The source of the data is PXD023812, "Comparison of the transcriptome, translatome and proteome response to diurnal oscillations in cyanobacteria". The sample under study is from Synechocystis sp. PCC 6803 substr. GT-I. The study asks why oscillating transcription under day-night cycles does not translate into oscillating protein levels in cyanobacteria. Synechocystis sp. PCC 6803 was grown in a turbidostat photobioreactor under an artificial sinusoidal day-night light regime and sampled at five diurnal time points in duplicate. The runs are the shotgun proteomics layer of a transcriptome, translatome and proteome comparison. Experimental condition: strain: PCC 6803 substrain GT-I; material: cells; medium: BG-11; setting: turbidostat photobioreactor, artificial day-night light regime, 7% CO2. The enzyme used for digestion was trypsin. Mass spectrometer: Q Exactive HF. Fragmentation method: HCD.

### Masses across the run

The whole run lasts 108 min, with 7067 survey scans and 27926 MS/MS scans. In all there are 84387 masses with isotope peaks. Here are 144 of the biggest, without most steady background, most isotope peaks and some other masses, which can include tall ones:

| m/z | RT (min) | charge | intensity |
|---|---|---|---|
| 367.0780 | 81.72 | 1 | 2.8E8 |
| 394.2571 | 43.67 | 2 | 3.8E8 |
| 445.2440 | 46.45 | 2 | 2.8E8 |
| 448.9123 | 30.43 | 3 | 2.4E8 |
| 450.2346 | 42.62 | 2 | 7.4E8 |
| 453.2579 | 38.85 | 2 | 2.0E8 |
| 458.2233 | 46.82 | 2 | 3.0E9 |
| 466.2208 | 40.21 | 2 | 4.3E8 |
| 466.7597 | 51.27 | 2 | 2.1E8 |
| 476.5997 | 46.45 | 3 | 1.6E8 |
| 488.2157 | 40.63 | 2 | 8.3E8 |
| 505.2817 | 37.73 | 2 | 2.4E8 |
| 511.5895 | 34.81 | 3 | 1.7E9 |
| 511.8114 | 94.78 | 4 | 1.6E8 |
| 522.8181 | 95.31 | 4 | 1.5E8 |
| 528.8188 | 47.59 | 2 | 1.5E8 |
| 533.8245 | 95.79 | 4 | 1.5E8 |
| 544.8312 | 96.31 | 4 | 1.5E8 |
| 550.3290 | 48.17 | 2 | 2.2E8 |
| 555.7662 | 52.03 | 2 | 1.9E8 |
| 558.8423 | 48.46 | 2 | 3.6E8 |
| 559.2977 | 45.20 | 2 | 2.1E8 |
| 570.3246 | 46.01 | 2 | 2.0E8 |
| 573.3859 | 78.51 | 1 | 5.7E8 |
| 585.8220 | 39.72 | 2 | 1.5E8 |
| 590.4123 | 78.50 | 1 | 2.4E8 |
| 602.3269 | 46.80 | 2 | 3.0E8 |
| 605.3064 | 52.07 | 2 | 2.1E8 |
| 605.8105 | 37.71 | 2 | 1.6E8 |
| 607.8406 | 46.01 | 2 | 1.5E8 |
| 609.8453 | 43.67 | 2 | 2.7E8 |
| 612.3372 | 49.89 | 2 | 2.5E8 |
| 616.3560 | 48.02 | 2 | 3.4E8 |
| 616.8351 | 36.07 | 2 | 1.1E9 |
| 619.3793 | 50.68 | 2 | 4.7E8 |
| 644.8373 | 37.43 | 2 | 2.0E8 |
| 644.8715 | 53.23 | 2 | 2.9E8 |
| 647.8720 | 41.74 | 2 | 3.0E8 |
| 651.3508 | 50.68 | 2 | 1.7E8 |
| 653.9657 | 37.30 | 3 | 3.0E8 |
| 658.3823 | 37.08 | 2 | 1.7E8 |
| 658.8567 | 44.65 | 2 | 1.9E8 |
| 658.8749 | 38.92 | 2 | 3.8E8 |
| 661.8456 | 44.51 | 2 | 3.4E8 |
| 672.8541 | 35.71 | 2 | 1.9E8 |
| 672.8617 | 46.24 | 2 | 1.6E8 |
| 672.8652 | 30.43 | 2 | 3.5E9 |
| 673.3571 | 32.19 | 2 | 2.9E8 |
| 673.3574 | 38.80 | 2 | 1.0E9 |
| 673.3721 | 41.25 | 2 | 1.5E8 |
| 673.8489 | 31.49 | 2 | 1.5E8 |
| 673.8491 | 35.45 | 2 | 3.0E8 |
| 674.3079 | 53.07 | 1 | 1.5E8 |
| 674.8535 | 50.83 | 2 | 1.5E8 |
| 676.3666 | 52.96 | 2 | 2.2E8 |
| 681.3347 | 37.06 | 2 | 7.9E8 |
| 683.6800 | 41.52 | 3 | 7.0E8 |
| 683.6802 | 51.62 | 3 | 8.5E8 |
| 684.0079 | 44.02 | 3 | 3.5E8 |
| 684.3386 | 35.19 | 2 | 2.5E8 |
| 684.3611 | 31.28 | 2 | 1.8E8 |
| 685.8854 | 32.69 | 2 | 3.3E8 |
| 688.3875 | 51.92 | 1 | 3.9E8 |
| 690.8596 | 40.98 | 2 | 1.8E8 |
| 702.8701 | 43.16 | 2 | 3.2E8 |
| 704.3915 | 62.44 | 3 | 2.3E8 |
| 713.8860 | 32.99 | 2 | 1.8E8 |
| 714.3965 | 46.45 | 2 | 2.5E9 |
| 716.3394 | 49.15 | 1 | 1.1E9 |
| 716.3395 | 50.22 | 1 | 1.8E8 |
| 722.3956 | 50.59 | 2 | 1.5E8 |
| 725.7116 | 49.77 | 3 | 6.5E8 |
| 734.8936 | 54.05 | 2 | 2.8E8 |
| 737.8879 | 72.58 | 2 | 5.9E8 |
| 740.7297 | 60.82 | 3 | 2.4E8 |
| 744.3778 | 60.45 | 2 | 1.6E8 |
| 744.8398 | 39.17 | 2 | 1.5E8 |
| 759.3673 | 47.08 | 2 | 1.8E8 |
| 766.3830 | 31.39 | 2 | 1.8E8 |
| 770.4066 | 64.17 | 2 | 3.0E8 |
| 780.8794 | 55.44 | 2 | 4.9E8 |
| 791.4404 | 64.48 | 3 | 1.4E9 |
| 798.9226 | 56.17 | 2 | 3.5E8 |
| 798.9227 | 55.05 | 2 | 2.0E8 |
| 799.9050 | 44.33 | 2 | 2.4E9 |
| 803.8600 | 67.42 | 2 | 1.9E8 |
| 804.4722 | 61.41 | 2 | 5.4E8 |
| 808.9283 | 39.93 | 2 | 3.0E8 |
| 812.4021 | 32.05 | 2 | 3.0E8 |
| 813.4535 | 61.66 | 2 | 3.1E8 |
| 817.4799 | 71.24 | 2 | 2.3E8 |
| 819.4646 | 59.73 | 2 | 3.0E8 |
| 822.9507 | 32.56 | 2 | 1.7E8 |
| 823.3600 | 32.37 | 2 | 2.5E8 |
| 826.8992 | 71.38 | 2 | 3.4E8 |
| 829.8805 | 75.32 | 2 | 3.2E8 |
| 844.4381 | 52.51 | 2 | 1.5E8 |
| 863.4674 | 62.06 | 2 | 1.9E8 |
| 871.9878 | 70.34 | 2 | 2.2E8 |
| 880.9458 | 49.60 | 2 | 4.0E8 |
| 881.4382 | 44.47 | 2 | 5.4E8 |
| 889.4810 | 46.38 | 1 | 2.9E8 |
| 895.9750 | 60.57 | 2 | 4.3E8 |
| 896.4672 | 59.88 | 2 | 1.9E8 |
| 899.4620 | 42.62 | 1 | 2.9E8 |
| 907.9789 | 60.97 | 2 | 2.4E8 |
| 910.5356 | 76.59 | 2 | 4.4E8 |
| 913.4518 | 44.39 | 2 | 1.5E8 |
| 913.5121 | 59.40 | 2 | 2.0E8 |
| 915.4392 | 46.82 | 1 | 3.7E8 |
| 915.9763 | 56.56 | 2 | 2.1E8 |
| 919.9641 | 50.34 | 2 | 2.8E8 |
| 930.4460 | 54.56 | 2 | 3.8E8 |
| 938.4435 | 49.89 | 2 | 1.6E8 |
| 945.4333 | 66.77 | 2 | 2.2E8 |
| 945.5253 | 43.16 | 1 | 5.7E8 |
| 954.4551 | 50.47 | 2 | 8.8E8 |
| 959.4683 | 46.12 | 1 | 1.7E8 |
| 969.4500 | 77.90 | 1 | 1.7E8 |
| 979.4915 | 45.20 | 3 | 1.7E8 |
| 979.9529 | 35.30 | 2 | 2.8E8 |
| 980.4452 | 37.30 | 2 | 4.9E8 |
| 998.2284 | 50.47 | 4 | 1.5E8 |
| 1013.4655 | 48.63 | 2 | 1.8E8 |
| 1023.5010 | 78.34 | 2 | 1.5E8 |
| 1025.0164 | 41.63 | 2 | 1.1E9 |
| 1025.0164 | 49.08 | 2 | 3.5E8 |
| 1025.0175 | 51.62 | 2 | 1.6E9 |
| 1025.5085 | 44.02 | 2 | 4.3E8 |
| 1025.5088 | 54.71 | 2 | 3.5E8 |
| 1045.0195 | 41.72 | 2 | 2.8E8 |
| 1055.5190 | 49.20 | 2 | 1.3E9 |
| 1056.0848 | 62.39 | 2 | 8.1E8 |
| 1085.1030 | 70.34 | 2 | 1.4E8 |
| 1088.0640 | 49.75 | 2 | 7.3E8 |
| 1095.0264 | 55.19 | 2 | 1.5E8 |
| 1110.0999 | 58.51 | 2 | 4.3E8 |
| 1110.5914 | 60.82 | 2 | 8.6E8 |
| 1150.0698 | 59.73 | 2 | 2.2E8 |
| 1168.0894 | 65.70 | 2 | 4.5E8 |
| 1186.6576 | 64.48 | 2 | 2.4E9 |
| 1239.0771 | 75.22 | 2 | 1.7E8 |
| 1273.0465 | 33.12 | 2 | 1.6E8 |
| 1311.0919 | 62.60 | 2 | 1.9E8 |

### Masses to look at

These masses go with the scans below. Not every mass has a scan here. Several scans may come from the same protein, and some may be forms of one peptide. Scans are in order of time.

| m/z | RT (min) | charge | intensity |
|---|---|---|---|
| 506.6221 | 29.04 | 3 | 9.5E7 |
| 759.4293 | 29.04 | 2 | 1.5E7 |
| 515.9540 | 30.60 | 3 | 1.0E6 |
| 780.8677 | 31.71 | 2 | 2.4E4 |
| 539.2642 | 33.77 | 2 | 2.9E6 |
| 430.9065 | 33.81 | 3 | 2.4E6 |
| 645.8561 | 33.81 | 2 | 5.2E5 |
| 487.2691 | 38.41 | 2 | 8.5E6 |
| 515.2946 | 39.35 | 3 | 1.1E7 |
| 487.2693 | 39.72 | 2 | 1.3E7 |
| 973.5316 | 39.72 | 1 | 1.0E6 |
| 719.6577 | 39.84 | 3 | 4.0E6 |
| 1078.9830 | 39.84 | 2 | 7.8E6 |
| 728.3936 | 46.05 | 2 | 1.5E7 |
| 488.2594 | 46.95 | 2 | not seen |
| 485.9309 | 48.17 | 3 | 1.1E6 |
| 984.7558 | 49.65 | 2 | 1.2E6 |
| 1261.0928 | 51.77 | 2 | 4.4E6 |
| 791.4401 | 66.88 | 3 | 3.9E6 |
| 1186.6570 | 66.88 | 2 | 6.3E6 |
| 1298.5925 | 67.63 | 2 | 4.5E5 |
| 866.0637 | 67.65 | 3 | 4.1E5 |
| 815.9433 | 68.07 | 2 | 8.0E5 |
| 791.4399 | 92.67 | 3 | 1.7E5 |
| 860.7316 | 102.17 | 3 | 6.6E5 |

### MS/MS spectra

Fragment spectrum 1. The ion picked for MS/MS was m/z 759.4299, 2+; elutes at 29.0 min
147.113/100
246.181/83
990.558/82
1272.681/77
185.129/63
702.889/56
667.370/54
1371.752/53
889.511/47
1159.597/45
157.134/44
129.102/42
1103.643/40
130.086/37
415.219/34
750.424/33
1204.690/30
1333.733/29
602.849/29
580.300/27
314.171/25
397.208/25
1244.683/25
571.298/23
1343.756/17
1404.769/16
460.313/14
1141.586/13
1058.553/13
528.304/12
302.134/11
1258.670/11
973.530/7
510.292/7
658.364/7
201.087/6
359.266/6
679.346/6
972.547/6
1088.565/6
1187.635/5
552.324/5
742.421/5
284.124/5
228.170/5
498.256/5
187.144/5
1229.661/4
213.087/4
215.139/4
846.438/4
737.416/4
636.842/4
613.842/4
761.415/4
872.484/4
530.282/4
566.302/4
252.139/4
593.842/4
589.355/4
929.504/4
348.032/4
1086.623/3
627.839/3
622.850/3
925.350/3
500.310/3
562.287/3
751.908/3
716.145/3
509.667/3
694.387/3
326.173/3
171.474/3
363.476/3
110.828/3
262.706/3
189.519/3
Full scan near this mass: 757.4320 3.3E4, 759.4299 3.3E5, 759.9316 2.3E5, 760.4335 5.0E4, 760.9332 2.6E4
Match: IAETLTGSRETIVK
Reliability: secure
From: Allophycocyanin alpha chain (apcA, Q01951)
Annotated peaks: 129.102 = y1-H2O, 130.086 = y1-NH3, 147.113 = y1, 157.134 = a2, 185.129 = b2, 187.144 = TL-CO internal, 201.087 = AE internal, 215.139 = TL internal, 228.170 = y2-H2O, 246.181 = y2, 284.124 = AET-H2O internal, 302.134 = AET internal, 314.171 = b3, 359.266 = y3, 397.208 = b4-H2O, 415.219 = b4, 460.313 = y4, 500.310 = a5, 510.292 = b5-H2O, 528.304 = b5, 552.324 = y10 2+, 571.298 = b11-H2O 2+, 580.300 = b11 2+, 589.355 = y5, 593.842 = y11-H2O 2+, 602.849 = y11 2+, 627.839 = b12-H2O 2+, 636.842 = b12 2+, 658.364 = y12-H2O 2+, 667.370 = y12 2+, 702.889 = y13 2+, 750.424 = precursor-H2O 2+, 872.484 = y8-NH3, 889.511 = y8, 929.504 = b9, 972.547 = y9-H2O, 973.530 = y9-NH3, 990.558 = y9, 1058.553 = b10, 1086.623 = y10-NH3, 1103.643 = y10, 1141.586 = b11-H2O, 1159.597 = b11, 1204.690 = y11, 1244.683 = a12, 1272.681 = b12, 1333.733 = y12, 1343.756 = a13, 1371.752 = b13, 1404.769 = y13

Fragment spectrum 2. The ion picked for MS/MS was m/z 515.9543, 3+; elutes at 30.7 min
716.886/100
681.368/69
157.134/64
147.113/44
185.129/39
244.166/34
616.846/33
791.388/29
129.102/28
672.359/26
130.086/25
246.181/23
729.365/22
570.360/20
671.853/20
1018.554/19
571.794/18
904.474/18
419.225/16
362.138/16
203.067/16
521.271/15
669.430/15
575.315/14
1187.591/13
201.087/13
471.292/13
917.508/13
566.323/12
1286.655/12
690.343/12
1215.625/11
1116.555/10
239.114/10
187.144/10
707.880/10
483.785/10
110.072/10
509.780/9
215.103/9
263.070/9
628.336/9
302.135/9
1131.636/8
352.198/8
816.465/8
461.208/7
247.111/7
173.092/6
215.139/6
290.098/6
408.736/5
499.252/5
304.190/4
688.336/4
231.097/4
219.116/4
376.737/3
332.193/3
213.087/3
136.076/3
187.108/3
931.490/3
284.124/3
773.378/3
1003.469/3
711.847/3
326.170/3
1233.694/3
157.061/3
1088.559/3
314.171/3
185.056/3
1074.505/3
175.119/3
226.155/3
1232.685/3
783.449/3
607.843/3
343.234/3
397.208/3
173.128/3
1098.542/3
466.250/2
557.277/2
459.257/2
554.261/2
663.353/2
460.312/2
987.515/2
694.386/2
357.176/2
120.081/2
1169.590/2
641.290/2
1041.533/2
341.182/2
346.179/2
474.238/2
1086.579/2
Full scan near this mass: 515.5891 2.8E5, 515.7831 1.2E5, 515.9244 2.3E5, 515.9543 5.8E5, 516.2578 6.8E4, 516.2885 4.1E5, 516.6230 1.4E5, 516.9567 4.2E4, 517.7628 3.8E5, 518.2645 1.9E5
Against scan 1, this peptide measures about 28.00 Da heavier. Shared peaks include that scan's b2, b3, y1, y2 and y4. Shifted by that mass, divided by the ion's charge: scan 1's b11 to 1187.591, y8 to 917.508, y9 to 1018.554, y10 to 1131.636, y10 2+ to 566.323.
Match: IAETLTGS(fo)RETIVK
Reliability: favoured
Other possibilities: IAETLTGSRET(fo)IVK [outside chance]
From: Allophycocyanin alpha chain (apcA, Q01951)
Annotated peaks (first sequence): 129.102 = y1-H2O, 130.086 = y1-NH3, 147.113 = y1, 157.134 = a2, 173.092 = AE-CO internal, 185.129 = b2, 187.144 = TL-CO internal, 201.087 = AE internal, 213.087 = ET-H2O internal, 215.139 = TL internal, 231.097 = ET internal, 246.181 = y2, 284.124 = AET-H2O internal, 302.135 = AET internal, 314.171 = b3, 397.208 = b4-H2O, 459.257 = y8 2+, 460.312 = y4, 509.780 = y9 2+, 566.323 = y10 2+, 607.843 = y11-H2O 2+, 616.846 = y11 2+, 672.359 = y12-H2O 2+, 681.368 = y12 2+, 707.880 = y13-H2O 2+, 716.886 = y13 2+, 917.508 = y8, 1018.554 = y9, 1131.636 = y10, 1169.590 = b11-H2O, 1187.591 = b11, 1232.685 = y11, 1233.694 = y11 13C

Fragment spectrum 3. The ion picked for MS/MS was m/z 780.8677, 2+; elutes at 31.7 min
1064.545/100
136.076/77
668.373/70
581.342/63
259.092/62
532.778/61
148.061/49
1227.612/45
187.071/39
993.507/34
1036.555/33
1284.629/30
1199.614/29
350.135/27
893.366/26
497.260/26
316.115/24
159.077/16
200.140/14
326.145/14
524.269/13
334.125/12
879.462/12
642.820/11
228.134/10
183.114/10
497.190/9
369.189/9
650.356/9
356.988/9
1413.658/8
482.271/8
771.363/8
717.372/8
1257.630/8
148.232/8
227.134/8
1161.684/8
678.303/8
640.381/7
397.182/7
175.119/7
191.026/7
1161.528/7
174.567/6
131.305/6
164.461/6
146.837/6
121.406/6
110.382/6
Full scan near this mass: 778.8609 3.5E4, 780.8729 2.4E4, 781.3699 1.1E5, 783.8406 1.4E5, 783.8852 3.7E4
Match: RPDIVSPGGNAYGEE
Reliability: secure
From: Allophycocyanin alpha chain (apcA, Q01951)
Annotated peaks: 136.076 = immonium Y, 148.061 = y1, 159.077 = GE-CO internal, 187.071 = GE internal, 259.092 = y2-H2O, 316.115 = y3-H2O, 326.145 = PGGN internal, 334.125 = y3, 350.135 = YGE internal, 369.189 = b3, 397.182 = PGGNA internal, 482.271 = b4, 497.190 = y4, 497.260 = b10 2+, 524.269 = b11-NH3 2+, 532.778 = b11 2+, 581.342 = b5, 640.381 = a6, 642.820 = b13 2+, 650.356 = b6-H2O, 668.373 = b6, 879.462 = b9, 893.366 = y9, 993.507 = b10, 1036.555 = a11, 1064.545 = b11, 1199.614 = a12, 1227.612 = b12, 1284.629 = b13, 1413.658 = b14

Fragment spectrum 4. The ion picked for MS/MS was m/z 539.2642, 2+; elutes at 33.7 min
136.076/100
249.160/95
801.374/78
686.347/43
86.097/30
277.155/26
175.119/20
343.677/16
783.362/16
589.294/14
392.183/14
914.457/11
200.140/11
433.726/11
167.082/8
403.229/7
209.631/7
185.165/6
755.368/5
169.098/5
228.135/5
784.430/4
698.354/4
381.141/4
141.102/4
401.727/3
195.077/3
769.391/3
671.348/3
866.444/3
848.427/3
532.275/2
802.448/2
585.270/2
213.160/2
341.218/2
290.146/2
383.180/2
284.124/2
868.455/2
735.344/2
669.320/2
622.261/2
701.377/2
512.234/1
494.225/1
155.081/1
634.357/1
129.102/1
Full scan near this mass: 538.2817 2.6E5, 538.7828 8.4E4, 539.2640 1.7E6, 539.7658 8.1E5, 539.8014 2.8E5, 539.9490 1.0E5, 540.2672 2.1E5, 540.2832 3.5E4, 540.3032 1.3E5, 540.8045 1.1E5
Match: YLS(fo)PGELDR
Reliability: probable
From: Allophycocyanin alpha chain (apcA, Q01951)
Annotated peaks: 86.097 = immonium L/I, 136.076 = immonium Y, 155.081 = PG internal, 175.119 = y1, 249.160 = a2, 277.155 = b2, 284.124 = PGE internal, 290.146 = y2, 343.677 = y6 2+, 392.183 = b3, 403.229 = y3, 512.234 = PGELD internal, 532.275 = y4, 589.294 = y5, 669.320 = y6-NH3, 686.347 = y6, 783.362 = y7-H2O, 801.374 = y7, 914.457 = y8

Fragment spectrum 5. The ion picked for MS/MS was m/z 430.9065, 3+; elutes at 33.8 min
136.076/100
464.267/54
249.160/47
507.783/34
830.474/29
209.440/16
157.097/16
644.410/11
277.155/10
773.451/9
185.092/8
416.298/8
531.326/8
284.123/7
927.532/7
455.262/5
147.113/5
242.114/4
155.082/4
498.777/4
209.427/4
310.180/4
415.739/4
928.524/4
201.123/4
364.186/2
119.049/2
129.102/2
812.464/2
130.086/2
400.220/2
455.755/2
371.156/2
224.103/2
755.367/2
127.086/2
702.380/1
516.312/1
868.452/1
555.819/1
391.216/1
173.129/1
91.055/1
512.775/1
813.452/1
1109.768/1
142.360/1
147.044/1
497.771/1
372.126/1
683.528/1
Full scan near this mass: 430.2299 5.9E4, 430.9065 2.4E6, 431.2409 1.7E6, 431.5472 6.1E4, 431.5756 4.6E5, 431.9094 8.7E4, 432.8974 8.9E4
Match: YLSPGELDRIK
Reliability: secure
From: Allophycocyanin alpha chain (apcA, Q01951)
Annotated peaks: 127.086 = PG-CO internal, 129.102 = y1-H2O, 130.086 = y1-NH3, 136.076 = immonium Y, 147.113 = y1, 155.082 = PG internal, 157.097 = SP-CO internal, 173.129 = LS-CO internal, 185.092 = SP internal, 201.123 = LS internal, 224.103 = SPG-H2O internal, 242.114 = SPG internal, 249.160 = a2, 277.155 = b2, 284.123 = PGE internal, 364.186 = b3, 371.156 = SPGE internal, 415.739 = y7 2+, 416.298 = y3, 455.262 = y8-H2O 2+, 455.755 = y8-NH3 2+, 464.267 = y8 2+, 498.777 = y9-H2O 2+, 507.783 = y9 2+, 531.326 = y4, 644.410 = y5, 773.451 = y6, 812.464 = y7-H2O, 813.452 = y7-NH3, 830.474 = y7, 927.532 = y8

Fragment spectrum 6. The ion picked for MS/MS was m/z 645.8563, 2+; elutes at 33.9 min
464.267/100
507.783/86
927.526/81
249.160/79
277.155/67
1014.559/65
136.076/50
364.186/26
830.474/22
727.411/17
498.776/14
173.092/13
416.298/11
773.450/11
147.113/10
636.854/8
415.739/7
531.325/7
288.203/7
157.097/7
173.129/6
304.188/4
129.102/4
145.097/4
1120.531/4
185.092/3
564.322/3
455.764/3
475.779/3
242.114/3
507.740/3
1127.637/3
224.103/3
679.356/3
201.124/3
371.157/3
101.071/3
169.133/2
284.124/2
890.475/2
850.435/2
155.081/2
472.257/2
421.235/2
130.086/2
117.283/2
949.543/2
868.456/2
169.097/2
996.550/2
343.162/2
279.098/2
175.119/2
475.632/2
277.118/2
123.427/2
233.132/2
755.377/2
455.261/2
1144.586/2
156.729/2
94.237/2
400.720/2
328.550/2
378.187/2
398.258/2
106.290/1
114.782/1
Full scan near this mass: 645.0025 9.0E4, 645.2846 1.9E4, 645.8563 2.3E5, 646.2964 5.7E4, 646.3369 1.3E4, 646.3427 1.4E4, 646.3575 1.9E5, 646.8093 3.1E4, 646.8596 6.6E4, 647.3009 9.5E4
The same neutral mass as scan 5, in a different charge state and at about the same time. Shared peaks include that scan's y3, y4, y6, y7, y7 2+, y8, y8 2+ and y9 2+.
Match: YLSPGELDRIK
Reliability: secure
From: Allophycocyanin alpha chain (apcA, Q01951)
Annotated peaks: 129.102 = y1-H2O, 130.086 = y1-NH3, 136.076 = immonium Y, 147.113 = y1, 155.081 = PG internal, 157.097 = SP-CO internal, 173.129 = LS-CO internal, 185.092 = SP internal, 201.124 = LS internal, 224.103 = SPG-H2O internal, 242.114 = SPG internal, 249.160 = a2, 277.155 = b2, 284.124 = PGE internal, 364.186 = b3, 371.157 = SPGE internal, 415.739 = y7 2+, 416.298 = y3, 455.261 = y8-H2O 2+, 464.267 = y8 2+, 498.776 = y9-H2O 2+, 507.783 = y9 2+, 531.325 = y4, 564.322 = y10 2+, 636.854 = precursor-H2O 2+, 773.450 = y6, 830.474 = y7, 927.526 = y8, 996.550 = y9-H2O, 1014.559 = y9, 1127.637 = y10

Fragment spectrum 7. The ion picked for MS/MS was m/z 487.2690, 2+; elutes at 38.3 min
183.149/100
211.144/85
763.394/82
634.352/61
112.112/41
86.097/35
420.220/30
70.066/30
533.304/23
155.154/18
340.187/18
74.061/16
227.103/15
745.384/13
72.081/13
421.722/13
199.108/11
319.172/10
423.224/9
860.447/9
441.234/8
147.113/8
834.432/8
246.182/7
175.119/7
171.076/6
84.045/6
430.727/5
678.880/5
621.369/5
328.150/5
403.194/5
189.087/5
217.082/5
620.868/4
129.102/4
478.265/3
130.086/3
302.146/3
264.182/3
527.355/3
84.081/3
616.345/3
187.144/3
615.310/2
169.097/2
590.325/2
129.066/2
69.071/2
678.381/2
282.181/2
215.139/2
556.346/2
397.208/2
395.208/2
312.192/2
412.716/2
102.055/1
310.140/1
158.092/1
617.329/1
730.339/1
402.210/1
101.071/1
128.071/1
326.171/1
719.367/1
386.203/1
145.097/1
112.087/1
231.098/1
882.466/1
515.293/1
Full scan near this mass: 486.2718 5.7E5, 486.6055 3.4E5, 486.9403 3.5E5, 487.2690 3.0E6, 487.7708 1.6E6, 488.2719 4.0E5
Match: (+26)-IAETLTGSR
Reliability: favoured
From: Allophycocyanin alpha chain (apcA, Q01951), if the peptide is right
Annotated peaks: 74.061 = immonium T, 84.045 = immonium E-H2O, 86.097 = immonium L/I, 102.055 = immonium E, 112.087 = immonium R-NH3, 112.112 = a1, 158.092 = y1-NH3, 175.119 = y1, 183.149 = a2, 187.144 = TL-CO internal, 211.144 = b2, 215.139 = TL internal, 231.098 = ET internal, 302.146 = y3-NH3, 312.192 = a3, 319.172 = y3, 340.187 = b3, 402.210 = y4-H2O, 403.194 = y4-NH3, 420.220 = y4, 423.224 = b4-H2O, 441.234 = b4, 478.265 = precursor-H2O 2+, 515.293 = y5-H2O, 533.304 = y5, 616.345 = y6-H2O, 617.329 = y6-NH3, 634.352 = y6, 745.384 = y7-H2O, 763.394 = y7, 834.432 = y8

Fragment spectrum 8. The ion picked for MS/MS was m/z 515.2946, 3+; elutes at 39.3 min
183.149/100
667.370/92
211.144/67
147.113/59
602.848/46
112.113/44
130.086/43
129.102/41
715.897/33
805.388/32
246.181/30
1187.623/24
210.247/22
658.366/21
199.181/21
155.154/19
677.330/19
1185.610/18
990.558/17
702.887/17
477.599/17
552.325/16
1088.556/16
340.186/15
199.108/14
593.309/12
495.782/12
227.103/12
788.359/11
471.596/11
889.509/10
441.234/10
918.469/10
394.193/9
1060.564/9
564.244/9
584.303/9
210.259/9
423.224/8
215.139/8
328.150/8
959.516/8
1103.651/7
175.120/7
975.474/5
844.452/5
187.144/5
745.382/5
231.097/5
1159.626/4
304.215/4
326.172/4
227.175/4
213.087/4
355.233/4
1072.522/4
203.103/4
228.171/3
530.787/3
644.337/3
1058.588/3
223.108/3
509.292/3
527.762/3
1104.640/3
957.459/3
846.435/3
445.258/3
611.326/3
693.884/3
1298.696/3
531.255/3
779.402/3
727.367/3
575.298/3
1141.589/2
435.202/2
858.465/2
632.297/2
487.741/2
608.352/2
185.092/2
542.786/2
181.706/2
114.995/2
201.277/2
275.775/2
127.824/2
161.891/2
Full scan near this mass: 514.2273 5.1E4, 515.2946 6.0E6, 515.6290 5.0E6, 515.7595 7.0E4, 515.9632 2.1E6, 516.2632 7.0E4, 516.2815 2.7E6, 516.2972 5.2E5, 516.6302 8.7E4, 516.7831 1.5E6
Against scan 1, the neutral mass is about 26.02 Da heavier. The peaks in common include that scan's y2, y8, y9, y10, y10 2+, y11 2+, y12 2+ and y13 2+. Moved by the same mass, divided by the ion's charge: that scan's b2 to 211.144, b3 to 340.186, b4 to 441.234, b11 to 1185.610, b11 2+ to 593.309.
Match: (+26)-IAETLTGSRETIVK
Reliability: favoured
From: Allophycocyanin alpha chain (apcA, Q01951), if the peptide is right
Annotated peaks: 112.113 = a1, 129.102 = y1-H2O, 130.086 = y1-NH3, 147.113 = y1, 183.149 = a2, 187.144 = TL-CO internal, 203.103 = ET-CO internal, 211.144 = b2, 213.087 = ET-H2O internal, 215.139 = TL internal, 228.171 = y2-H2O, 231.097 = ET internal, 246.181 = y2, 340.186 = b3, 423.224 = b4-H2O, 441.234 = b4, 445.258 = y8 2+, 495.782 = y9 2+, 509.292 = precursor-H2O 3+, 542.786 = b10 2+, 552.325 = y10 2+, 584.303 = b11-H2O 2+, 593.309 = b11 2+, 602.848 = y11 2+, 658.366 = y12-H2O 2+, 667.370 = y12 2+, 693.884 = y13-H2O 2+, 702.887 = y13 2+, 889.509 = y8, 990.558 = y9, 1103.651 = y10, 1185.610 = b11, 1298.696 = b12

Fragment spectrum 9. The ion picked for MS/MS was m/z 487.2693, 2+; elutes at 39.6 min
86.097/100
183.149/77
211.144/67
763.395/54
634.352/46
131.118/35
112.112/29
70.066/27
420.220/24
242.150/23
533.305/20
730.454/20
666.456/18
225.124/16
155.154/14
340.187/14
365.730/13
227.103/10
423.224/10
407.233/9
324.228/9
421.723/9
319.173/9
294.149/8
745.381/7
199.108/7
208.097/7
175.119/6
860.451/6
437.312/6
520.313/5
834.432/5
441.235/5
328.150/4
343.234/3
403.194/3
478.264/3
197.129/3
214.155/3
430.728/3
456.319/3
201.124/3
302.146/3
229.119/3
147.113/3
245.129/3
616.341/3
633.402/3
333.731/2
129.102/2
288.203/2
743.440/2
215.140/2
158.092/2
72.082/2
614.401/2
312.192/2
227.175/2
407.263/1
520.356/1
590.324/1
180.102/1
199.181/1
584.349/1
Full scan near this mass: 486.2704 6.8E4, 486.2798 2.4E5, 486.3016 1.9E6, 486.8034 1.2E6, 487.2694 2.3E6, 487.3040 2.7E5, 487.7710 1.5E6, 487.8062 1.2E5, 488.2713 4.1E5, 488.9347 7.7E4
Match: (+26)-IAETLTGSR
Reliability: probable
From: Allophycocyanin alpha chain (apcA, Q01951)
Annotated peaks: 86.097 = immonium L/I, 112.112 = a1, 158.092 = y1-NH3, 175.119 = y1, 183.149 = a2, 197.129 = TL-H2O internal, 211.144 = b2, 215.140 = TL internal, 302.146 = y3-NH3, 312.192 = a3, 319.173 = y3, 340.187 = b3, 403.194 = y4-NH3, 420.220 = y4, 423.224 = b4-H2O, 441.235 = b4, 478.264 = precursor-H2O 2+, 533.305 = y5, 616.341 = y6-H2O, 634.352 = y6, 745.381 = y7-H2O, 763.395 = y7, 834.432 = y8

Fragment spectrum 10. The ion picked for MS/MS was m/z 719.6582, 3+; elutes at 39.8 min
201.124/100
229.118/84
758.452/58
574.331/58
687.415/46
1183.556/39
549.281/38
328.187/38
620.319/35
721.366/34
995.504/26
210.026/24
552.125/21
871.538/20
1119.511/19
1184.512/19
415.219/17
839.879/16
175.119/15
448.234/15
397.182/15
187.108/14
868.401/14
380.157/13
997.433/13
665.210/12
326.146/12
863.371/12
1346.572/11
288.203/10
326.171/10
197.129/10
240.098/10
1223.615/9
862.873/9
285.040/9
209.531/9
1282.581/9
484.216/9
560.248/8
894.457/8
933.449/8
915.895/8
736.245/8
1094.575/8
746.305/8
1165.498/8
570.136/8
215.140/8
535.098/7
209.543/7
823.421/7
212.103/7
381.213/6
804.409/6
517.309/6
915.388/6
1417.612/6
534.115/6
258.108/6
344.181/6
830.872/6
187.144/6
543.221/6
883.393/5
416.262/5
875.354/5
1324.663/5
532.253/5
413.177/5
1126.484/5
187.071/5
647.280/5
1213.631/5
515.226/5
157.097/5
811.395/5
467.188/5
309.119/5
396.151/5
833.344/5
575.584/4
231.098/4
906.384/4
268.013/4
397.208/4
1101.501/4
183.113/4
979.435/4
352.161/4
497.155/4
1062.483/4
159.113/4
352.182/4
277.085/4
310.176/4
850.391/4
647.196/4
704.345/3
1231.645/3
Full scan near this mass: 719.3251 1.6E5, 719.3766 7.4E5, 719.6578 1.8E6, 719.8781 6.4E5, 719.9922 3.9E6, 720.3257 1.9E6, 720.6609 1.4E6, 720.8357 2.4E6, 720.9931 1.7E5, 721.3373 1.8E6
Match: DIVSPGGNAYGEEM(ox)TATC(cam)LR
Reliability: secure
From: Allophycocyanin alpha chain (apcA, Q01951)
Annotated peaks: 159.113 = VS-CO internal, 175.119 = y1, 187.071 = GE internal, 187.108 = VS internal, 201.124 = a2, 212.103 = PGG internal, 229.118 = b2, 277.085 = EM(ox) internal, 288.203 = y2, 310.176 = b3-H2O, 326.146 = PGGN internal, 328.187 = b3, 352.182 = y6-H2O 2+, 397.182 = PGGNA internal, 397.208 = b4-H2O, 415.219 = b4, 448.234 = y3, 532.253 = y4-NH3, 549.281 = y4, 560.248 = PGGNAY internal, 620.319 = y5, 704.345 = y6-NH3, 721.366 = y6, 804.409 = y7-CH4SO, 811.395 = b9, 850.391 = y7-H2O, 862.873 = y16-H2O 2+, 863.371 = y16-NH3 2+, 868.401 = y7, 883.393 = y17-CH4SO 2+, 906.384 = y17-H2O 2+, 915.388 = y17 2+, 915.895 = y17 2+ 13C, 933.449 = y8-CH4SO, 979.435 = y8-H2O, 1062.483 = y9-CH4SO, 1119.511 = y10-CH4SO, 1126.484 = y9, 1165.498 = y10-H2O, 1282.581 = y11-CH4SO, 1346.572 = y11, 1417.612 = y12

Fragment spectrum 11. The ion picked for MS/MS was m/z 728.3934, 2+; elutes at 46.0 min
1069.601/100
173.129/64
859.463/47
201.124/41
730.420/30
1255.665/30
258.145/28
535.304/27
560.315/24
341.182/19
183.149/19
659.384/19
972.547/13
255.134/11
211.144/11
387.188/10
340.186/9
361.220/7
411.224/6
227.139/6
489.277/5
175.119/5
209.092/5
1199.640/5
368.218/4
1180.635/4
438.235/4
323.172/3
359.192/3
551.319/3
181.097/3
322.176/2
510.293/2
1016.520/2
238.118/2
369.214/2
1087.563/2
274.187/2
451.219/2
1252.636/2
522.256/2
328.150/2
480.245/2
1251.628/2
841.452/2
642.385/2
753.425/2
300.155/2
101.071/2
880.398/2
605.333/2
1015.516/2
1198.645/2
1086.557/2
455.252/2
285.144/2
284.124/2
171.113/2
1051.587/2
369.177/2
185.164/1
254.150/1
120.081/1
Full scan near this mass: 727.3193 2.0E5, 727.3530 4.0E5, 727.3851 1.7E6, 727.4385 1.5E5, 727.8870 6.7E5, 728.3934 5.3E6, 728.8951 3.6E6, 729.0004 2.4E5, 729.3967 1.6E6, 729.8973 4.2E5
Match: SLGT(fo)PIEAVAQSVR
Reliability: probable
From: Allophycocyanin alpha chain (apcA, Q01951)
Annotated peaks: 101.071 = immonium Q, 171.113 = LG internal, 173.129 = a2, 175.119 = y1, 183.149 = PI-CO internal, 201.124 = b2, 211.144 = PI internal, 258.145 = b3, 274.187 = y2, 284.124 = GT(fo)P internal, 300.155 = LGT(fo) internal, 322.176 = T(fo)PI-H2O internal, 340.186 = T(fo)PI internal, 359.192 = a4, 361.220 = y3, 369.177 = b4-H2O, 387.188 = b4, 411.224 = PIEA internal, 489.277 = y4, 510.293 = PIEAV internal, 535.304 = y10 2+, 560.315 = y5, 659.384 = y6, 730.420 = y7, 841.452 = y8-H2O, 859.463 = y8, 972.547 = y9, 1051.587 = y10-H2O, 1069.601 = y10, 1180.635 = y11-H2O, 1198.645 = y11, 1255.665 = y12

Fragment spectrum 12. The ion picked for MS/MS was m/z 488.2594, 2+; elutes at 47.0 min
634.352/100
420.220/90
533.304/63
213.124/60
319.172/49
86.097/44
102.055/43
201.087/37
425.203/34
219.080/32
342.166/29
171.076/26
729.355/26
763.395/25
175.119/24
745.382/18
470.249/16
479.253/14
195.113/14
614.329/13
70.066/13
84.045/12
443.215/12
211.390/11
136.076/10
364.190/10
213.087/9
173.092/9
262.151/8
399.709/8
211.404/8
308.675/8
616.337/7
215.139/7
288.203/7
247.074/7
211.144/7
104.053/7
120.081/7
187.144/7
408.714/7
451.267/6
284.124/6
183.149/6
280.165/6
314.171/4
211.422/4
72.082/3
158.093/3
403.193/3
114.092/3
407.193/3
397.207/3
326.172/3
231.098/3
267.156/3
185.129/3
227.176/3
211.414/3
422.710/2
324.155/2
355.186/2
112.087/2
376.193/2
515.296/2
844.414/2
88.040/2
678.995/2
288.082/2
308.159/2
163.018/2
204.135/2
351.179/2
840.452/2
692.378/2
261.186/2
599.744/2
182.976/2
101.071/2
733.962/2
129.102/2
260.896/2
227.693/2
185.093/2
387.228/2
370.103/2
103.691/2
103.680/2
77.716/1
Against scan 9, this peptide measures about 1.98 Da heavier. Shared peaks include that scan's y1, y3, y4, y5, y6 and y7. Shifted by that mass: that scan's b2 to 213.124, b3 to 342.166, b4 to 443.215.
Match: (fo)-IAETLTGSR
Reliability: favoured
From: Allophycocyanin alpha chain (apcA, Q01951), if the peptide is right
Annotated peaks: 84.045 = immonium E-H2O, 86.097 = immonium L/I, 102.055 = immonium E, 112.087 = immonium R-NH3, 114.092 = a1, 158.093 = y1-NH3, 173.092 = AE-CO internal, 175.119 = y1, 185.129 = a2, 187.144 = TL-CO internal, 195.113 = b2-H2O, 201.087 = AE internal, 213.087 = ET-H2O internal, 213.124 = b2, 215.139 = TL internal, 231.098 = ET internal, 262.151 = y2, 267.156 = y5 2+, 308.675 = y6-H2O 2+, 314.171 = a3, 319.172 = y3, 324.155 = b3-H2O, 342.166 = b3, 403.193 = y4-NH3, 408.714 = y8-H2O 2+, 420.220 = y4, 425.203 = b4-H2O, 443.215 = b4, 479.253 = precursor-H2O 2+, 515.296 = y5-H2O, 533.304 = y5, 616.337 = y6-H2O, 634.352 = y6, 745.382 = y7-H2O, 763.395 = y7

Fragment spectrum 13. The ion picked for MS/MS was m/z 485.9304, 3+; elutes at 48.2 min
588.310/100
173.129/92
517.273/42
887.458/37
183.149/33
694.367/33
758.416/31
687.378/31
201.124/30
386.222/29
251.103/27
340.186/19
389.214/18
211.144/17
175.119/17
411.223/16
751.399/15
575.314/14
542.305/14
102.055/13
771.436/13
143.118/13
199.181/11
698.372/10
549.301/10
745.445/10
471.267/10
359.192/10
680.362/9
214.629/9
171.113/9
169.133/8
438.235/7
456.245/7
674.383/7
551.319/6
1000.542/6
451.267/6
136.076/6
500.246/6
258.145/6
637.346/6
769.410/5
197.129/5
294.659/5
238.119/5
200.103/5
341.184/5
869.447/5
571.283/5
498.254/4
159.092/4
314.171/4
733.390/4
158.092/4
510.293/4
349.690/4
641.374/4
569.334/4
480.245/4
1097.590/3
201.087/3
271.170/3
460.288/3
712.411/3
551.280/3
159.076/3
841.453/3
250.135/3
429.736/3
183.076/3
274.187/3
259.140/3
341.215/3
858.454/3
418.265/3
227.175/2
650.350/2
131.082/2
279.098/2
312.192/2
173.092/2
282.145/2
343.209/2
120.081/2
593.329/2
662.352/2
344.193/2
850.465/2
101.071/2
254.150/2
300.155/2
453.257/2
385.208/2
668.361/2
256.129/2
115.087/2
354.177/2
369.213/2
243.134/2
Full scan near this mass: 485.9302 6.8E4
The same neutral mass as scan 11, in a different charge state, but 2 min later. A modification may sit on another residue here, which would move the fragments between the two sites. The peaks in common include scan 11's b2, b3, y1 and y2.
Match: SLGTPIEAVAQS(fo)VR
Reliability: probable
From: Allophycocyanin alpha chain (apcA, Q01951)
Annotated peaks: 101.071 = immonium Q, 102.055 = immonium E, 131.082 = GT-CO internal, 143.118 = LG-CO internal, 158.092 = y1-NH3, 159.076 = GT internal, 171.113 = LG internal, 173.092 = EA-CO internal, 173.129 = a2, 175.119 = y1, 183.076 = EA-H2O internal, 183.149 = PI-CO internal, 200.103 = AQ internal, 201.087 = EA internal, 201.124 = b2, 211.144 = PI internal, 238.119 = GTP-H2O internal, 243.134 = IE internal, 250.135 = y4-H2O 2+, 256.129 = GTP internal, 258.145 = b3, 259.140 = y4 2+, 274.187 = y2, 282.145 = EAV-H2O internal, 294.659 = y5 2+, 300.155 = EAV internal, 312.192 = TPI internal, 314.171 = IEA internal, 340.186 = PIE internal, 341.184 = b4-H2O, 344.193 = y6 2+, 359.192 = b4, 369.213 = LGTP internal, 389.214 = y3, 411.223 = PIEA internal, 438.235 = b5-H2O, 456.245 = b5, 500.246 = y4-NH3, 510.293 = PIEAV internal, 517.273 = y4, 549.301 = y10 2+, 551.319 = b6-H2O, 569.334 = b6, 571.283 = y5-NH3, 588.310 = y5, 680.362 = b7-H2O, 687.378 = y6, 698.372 = b7, 751.399 = b8-H2O, 758.416 = y7, 769.410 = b8, 850.465 = b9-H2O, 869.447 = y8-H2O, 887.458 = y8, 1000.542 = y9, 1097.590 = y10

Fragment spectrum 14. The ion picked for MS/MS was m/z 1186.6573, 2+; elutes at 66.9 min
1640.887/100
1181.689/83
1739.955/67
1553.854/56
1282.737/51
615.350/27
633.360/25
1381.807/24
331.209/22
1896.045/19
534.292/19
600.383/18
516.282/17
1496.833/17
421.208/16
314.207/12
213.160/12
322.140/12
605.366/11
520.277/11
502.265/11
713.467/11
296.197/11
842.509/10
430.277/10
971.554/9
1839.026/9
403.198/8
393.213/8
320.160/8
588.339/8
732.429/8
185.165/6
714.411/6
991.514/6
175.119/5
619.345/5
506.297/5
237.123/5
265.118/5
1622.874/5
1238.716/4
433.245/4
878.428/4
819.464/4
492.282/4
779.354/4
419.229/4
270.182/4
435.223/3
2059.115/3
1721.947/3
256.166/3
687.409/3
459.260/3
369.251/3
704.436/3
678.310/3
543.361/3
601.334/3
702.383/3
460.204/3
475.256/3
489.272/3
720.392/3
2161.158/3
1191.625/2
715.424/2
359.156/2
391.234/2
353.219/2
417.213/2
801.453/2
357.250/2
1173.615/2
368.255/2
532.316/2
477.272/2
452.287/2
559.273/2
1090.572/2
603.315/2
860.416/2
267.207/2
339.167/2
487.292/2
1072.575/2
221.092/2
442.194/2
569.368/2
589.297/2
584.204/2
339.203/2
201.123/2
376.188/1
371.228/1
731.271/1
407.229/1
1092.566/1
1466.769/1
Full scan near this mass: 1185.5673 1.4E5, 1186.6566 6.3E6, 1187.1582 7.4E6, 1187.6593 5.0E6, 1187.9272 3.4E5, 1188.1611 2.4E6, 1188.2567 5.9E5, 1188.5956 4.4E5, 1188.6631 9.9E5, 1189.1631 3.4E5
Match: LVTYGVVSGDVTPIEEIGLVGVR
Reliability: secure
From: Allophycocyanin alpha chain (apcA, Q01951)
Annotated peaks: 175.119 = y1, 185.165 = a2, 201.123 = VT internal, 213.160 = b2, 221.092 = YG internal, 237.123 = TY-CO internal, 256.166 = GVV internal, 265.118 = TY internal, 270.182 = GLV internal, 296.197 = b3-H2O, 314.207 = b3, 320.160 = YGV internal, 322.140 = TYG internal, 331.209 = y3, 359.156 = VSGD internal, 369.251 = LVGV internal, 419.229 = YGVV internal, 421.208 = VTYG internal, 430.277 = y4, 459.260 = b4-H2O, 477.272 = b4, 506.297 = a5, 516.282 = b5-H2O, 534.292 = b5, 543.361 = y5, 600.383 = y6, 605.366 = a6, 615.350 = b6-H2O, 633.360 = b6, 704.436 = a7, 713.467 = y7, 732.429 = b7, 801.453 = b8-H2O, 819.464 = b8, 842.509 = y8, 971.554 = y9, 991.514 = b10, 1072.575 = b11-H2O, 1090.572 = b11, 1173.615 = b12-H2O, 1181.689 = y11, 1191.625 = b12, 1282.737 = y12, 1381.807 = y13, 1496.833 = y14, 1553.854 = y15, 1622.874 = y16-H2O, 1640.887 = y16, 1721.947 = y17-H2O, 1739.955 = y17, 1839.026 = y18, 1896.045 = y19, 2059.115 = y20

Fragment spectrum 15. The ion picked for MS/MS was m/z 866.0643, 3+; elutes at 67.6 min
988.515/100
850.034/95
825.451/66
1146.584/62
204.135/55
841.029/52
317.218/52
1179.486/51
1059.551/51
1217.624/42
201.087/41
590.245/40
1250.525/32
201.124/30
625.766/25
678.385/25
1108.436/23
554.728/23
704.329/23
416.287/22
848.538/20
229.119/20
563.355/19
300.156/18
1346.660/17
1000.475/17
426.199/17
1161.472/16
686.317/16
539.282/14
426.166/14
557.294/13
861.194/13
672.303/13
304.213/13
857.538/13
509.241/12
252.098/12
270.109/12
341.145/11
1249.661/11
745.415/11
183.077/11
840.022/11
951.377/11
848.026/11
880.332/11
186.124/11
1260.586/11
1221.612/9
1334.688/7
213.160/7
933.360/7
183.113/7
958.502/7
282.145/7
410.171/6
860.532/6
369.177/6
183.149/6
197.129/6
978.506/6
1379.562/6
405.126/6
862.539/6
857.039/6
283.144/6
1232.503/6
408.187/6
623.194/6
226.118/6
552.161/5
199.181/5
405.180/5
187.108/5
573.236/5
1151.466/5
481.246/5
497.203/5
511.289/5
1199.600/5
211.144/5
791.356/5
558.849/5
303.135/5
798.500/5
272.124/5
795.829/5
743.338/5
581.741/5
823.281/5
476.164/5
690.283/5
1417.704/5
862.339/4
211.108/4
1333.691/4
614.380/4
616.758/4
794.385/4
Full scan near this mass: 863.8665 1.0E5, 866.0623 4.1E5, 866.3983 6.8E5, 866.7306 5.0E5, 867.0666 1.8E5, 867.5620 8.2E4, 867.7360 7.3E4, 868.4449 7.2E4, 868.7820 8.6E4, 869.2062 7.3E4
Match: EVASGLM(ox)SSDDAAEASAYFDFVIGK
Reliability: secure
From: Allophycocyanin alpha chain (apcA, Q01951)
Annotated peaks: 183.077 = AE-H2O internal, 186.124 = y2-H2O, 187.108 = y2-NH3, 201.087 = AE internal, 201.124 = a2, 204.135 = y2, 211.108 = b2-H2O, 213.160 = VI internal, 229.119 = b2, 272.124 = AAE internal, 282.145 = b3-H2O, 300.156 = b3, 317.218 = y3, 369.177 = b4-H2O, 405.126 = SSDD internal, 405.180 = SGLM(ox) internal, 410.171 = FDF internal, 416.287 = y4, 426.166 = YFD internal, 426.199 = b5-H2O, 497.203 = AYFD internal, 509.241 = FDFV internal, 539.282 = b6-H2O, 557.294 = b6, 563.355 = y5, 573.236 = YFDF internal, 678.385 = y6, 686.317 = b7-H2O, 704.329 = b7, 791.356 = b8, 825.451 = y7, 988.515 = y8, 1059.551 = y9, 1146.584 = y10, 1161.472 = b12-H2O, 1179.486 = b12, 1199.600 = y11-H2O, 1217.624 = y11, 1232.503 = b13-H2O, 1250.525 = b13, 1346.660 = y12, 1379.562 = b14, 1417.704 = y13

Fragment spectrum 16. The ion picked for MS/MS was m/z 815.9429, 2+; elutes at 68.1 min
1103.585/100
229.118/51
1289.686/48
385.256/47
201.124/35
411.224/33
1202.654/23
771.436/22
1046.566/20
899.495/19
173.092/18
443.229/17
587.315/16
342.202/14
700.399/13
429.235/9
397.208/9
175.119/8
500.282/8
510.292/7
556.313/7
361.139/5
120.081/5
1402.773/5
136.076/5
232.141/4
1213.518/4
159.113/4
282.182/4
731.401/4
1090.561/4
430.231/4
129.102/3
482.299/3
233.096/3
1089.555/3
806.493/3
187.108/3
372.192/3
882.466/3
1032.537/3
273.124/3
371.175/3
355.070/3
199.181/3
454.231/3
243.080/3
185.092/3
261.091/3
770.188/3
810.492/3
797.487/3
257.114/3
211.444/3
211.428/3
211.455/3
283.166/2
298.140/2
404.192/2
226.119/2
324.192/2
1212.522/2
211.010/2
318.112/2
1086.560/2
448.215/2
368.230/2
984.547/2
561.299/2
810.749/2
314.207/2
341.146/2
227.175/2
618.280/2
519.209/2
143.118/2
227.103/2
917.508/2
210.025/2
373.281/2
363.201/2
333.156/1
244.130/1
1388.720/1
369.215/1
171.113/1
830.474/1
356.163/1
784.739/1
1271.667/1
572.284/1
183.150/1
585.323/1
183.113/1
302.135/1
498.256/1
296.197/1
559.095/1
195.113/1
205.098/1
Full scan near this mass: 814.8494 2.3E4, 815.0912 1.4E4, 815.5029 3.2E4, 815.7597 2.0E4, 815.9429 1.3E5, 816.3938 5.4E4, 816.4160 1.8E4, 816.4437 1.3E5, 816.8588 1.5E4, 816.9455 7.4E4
Match: DLISVGFQALSDPIR
Reliability: secure
From: Arsenical resistance operon repressor (arsA, P73808)
Annotated peaks: 120.081 = immonium F, 159.113 = SV-CO internal, 175.119 = y1, 187.108 = SV internal, 199.181 = LI-CO internal, 201.124 = a2, 205.098 = GF internal, 226.119 = SVG-H2O internal, 227.175 = LI internal, 229.118 = b2, 244.130 = SVG internal, 314.207 = a3, 324.192 = b3-H2O, 333.156 = GFQ internal, 342.202 = b3, 368.230 = y3-NH3, 385.256 = y3, 404.192 = GFQA internal, 411.224 = b4-H2O, 429.235 = b4, 500.282 = y4, 510.292 = b5-H2O, 585.323 = b6, 587.315 = y5, 700.399 = y6, 771.436 = y7, 882.466 = y8-NH3, 899.495 = y8, 1046.566 = y9, 1086.560 = y10-NH3, 1103.585 = y10, 1202.654 = y11, 1271.667 = y12-H2O, 1289.686 = y12, 1402.773 = y13

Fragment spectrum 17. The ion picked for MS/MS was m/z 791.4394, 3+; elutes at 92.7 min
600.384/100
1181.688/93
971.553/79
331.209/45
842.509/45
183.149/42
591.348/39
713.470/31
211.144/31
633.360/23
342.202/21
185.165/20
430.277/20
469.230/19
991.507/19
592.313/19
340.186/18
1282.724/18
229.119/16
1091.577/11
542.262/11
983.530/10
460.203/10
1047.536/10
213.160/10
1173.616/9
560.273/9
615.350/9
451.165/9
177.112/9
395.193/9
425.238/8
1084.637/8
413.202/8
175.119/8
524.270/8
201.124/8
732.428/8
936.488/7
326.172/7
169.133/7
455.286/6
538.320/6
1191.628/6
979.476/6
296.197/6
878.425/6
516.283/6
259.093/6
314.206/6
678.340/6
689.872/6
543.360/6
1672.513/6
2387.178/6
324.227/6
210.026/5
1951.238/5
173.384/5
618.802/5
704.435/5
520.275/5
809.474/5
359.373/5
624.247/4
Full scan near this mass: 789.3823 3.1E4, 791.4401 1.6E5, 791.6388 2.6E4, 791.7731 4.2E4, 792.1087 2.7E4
The same neutral mass as scan 14, at another charge, but 26 min later. The peaks in common include scan 14's y4, y5, y6, y7, y8, y9, y11 and y12.
Match: LVTYGVVSGDVTPIEEIGLVGVR
Reliability: secure
From: Allophycocyanin alpha chain (apcA, Q01951)
Annotated peaks: 175.119 = y1, 183.149 = PI-CO internal, 185.165 = a2, 201.124 = VT internal, 211.144 = PI internal, 213.160 = b2, 259.093 = EE internal, 296.197 = b3-H2O, 314.206 = b3, 331.209 = y3, 340.186 = PIE internal, 413.202 = DVTP internal, 430.277 = y4, 469.230 = PIEE internal, 516.283 = b5-H2O, 543.360 = y5, 591.348 = y11 2+, 600.384 = y6, 615.350 = b6-H2O, 633.360 = b6, 704.435 = a7, 713.470 = y7, 732.428 = b7, 842.509 = y8, 971.553 = y9, 991.507 = b10, 1084.637 = y10, 1173.616 = b12-H2O, 1181.688 = y11, 1191.628 = b12, 1282.724 = y12

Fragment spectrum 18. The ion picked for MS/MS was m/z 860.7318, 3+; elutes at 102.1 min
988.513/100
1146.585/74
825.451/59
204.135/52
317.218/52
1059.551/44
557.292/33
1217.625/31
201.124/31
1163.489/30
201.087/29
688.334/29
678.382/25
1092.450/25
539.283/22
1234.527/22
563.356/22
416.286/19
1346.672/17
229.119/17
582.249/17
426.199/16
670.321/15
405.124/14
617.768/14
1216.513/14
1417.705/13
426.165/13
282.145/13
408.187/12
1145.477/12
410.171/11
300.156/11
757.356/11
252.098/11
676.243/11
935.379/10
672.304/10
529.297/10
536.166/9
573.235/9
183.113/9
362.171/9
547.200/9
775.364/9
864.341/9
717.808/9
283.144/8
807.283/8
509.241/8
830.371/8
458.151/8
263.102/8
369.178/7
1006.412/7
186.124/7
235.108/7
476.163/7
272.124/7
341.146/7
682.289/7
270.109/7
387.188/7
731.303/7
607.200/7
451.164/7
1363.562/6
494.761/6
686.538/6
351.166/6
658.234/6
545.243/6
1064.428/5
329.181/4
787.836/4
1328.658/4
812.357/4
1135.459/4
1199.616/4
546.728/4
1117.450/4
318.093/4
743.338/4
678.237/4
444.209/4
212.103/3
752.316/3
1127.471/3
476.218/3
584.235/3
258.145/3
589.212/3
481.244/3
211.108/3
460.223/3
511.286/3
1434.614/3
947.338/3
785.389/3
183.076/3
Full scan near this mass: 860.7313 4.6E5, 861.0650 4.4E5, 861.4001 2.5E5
Compared with scan 15, this peptide measures about 16.00 Da lighter. The peaks in common include scan 15's y6, y7, y8, y9, y10, y11, y12 and y13. Shifted by that mass: scan 15's b7 to 688.334, b8 to 775.364, b12 to 1163.489, b13 to 1234.527, b14 to 1363.562.
Match: EVASGLMSSDDAAEASAYFDFVIGK
Reliability: secure
From: Allophycocyanin alpha chain (apcA, Q01951)
Annotated peaks: 183.076 = AE-H2O internal, 186.124 = y2-H2O, 201.087 = AE internal, 201.124 = a2, 204.135 = y2, 211.108 = b2-H2O, 229.119 = b2, 235.108 = AY internal, 258.145 = VAS internal, 263.102 = FD internal, 272.124 = AAE internal, 282.145 = b3-H2O, 300.156 = b3, 317.218 = y3, 318.093 = SDD internal, 329.181 = ASGL internal, 362.171 = DFV internal, 369.178 = b4-H2O, 387.188 = b4, 405.124 = SSDD internal, 410.171 = FDF internal, 416.286 = y4, 426.165 = YFD internal, 426.199 = b5-H2O, 444.209 = b5, 494.761 = y8 2+, 509.241 = FDFV internal, 529.297 = a6, 539.283 = b6-H2O, 557.292 = b6, 563.356 = y5, 573.235 = YFDF internal, 670.321 = b7-H2O, 678.382 = y6, 688.334 = b7, 757.356 = b8-H2O, 775.364 = b8, 825.451 = y7, 988.513 = y8, 1059.551 = y9, 1092.450 = b11, 1145.477 = b12-H2O, 1146.585 = y10, 1163.489 = b12, 1199.616 = y11-H2O, 1216.513 = b13-H2O, 1217.625 = y11, 1234.527 = b13, 1328.658 = y12-H2O, 1346.672 = y12, 1363.562 = b14, 1417.705 = y13, 1434.614 = b15

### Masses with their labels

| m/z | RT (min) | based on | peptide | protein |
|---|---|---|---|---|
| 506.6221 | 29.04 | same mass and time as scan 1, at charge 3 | IAETLTGSRETIVK | apcA |
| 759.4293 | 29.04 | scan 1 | IAETLTGSRETIVK | apcA |
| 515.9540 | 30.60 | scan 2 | IAETLTGS(fo)RETIVK (site uncertain) | apcA |
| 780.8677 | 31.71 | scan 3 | RPDIVSPGGNAYGEE | apcA |
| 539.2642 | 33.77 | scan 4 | YLS(fo)PGELDR | apcA |
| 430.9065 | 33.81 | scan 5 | YLSPGELDRIK | apcA |
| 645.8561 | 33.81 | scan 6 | YLSPGELDRIK | apcA |
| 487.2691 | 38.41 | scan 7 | (+26)-IAETLTGSR (uncertain) | apcA, if the peptide is right |
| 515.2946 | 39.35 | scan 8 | (+26)-IAETLTGSRETIVK (uncertain) | apcA, if the peptide is right |
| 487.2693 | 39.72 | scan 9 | (+26)-IAETLTGSR | apcA |
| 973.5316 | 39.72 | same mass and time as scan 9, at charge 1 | (+26)-IAETLTGSR | apcA |
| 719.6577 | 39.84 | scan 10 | DIVSPGGNAYGEEM(ox)TATC(cam)LR | apcA |
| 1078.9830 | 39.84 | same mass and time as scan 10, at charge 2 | DIVSPGGNAYGEEM(ox)TATC(cam)LR | apcA |
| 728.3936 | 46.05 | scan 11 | SLGT(fo)PIEAVAQSVR | apcA |
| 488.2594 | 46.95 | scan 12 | (fo)-IAETLTGSR (uncertain) | apcA, if the peptide is right |
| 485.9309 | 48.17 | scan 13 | SLGTPIEAVAQS(fo)VR | apcA |
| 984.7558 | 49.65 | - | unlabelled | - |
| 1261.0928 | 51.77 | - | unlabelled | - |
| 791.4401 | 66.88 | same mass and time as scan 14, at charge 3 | LVTYGVVSGDVTPIEEIGLVGVR | apcA |
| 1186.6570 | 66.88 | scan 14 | LVTYGVVSGDVTPIEEIGLVGVR | apcA |
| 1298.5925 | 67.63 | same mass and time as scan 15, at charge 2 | EVASGLM(ox)SSDDAAEASAYFDFVIGK | apcA |
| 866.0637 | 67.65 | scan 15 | EVASGLM(ox)SSDDAAEASAYFDFVIGK | apcA |
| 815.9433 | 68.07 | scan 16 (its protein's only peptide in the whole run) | DLISVGFQALSDPIR | arsA (rests on one peptide) |
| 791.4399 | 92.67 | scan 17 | LVTYGVVSGDVTPIEEIGLVGVR | apcA |
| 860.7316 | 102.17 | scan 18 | EVASGLMSSDDAAEASAYFDFVIGK | apcA |

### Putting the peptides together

- Scans 1, 2, 3, 4, 5, 6, 9, 10, 11, 13, 14, 15, 17 and 18: 9 peptides of Allophycocyanin alpha chain (apcA, Q01951). These scans cover residues 17-27, 39-52, 62-83, 91-113, 118-131 and 135-159 of its 161 residues. Scans 7, 8 and 12 may belong here too.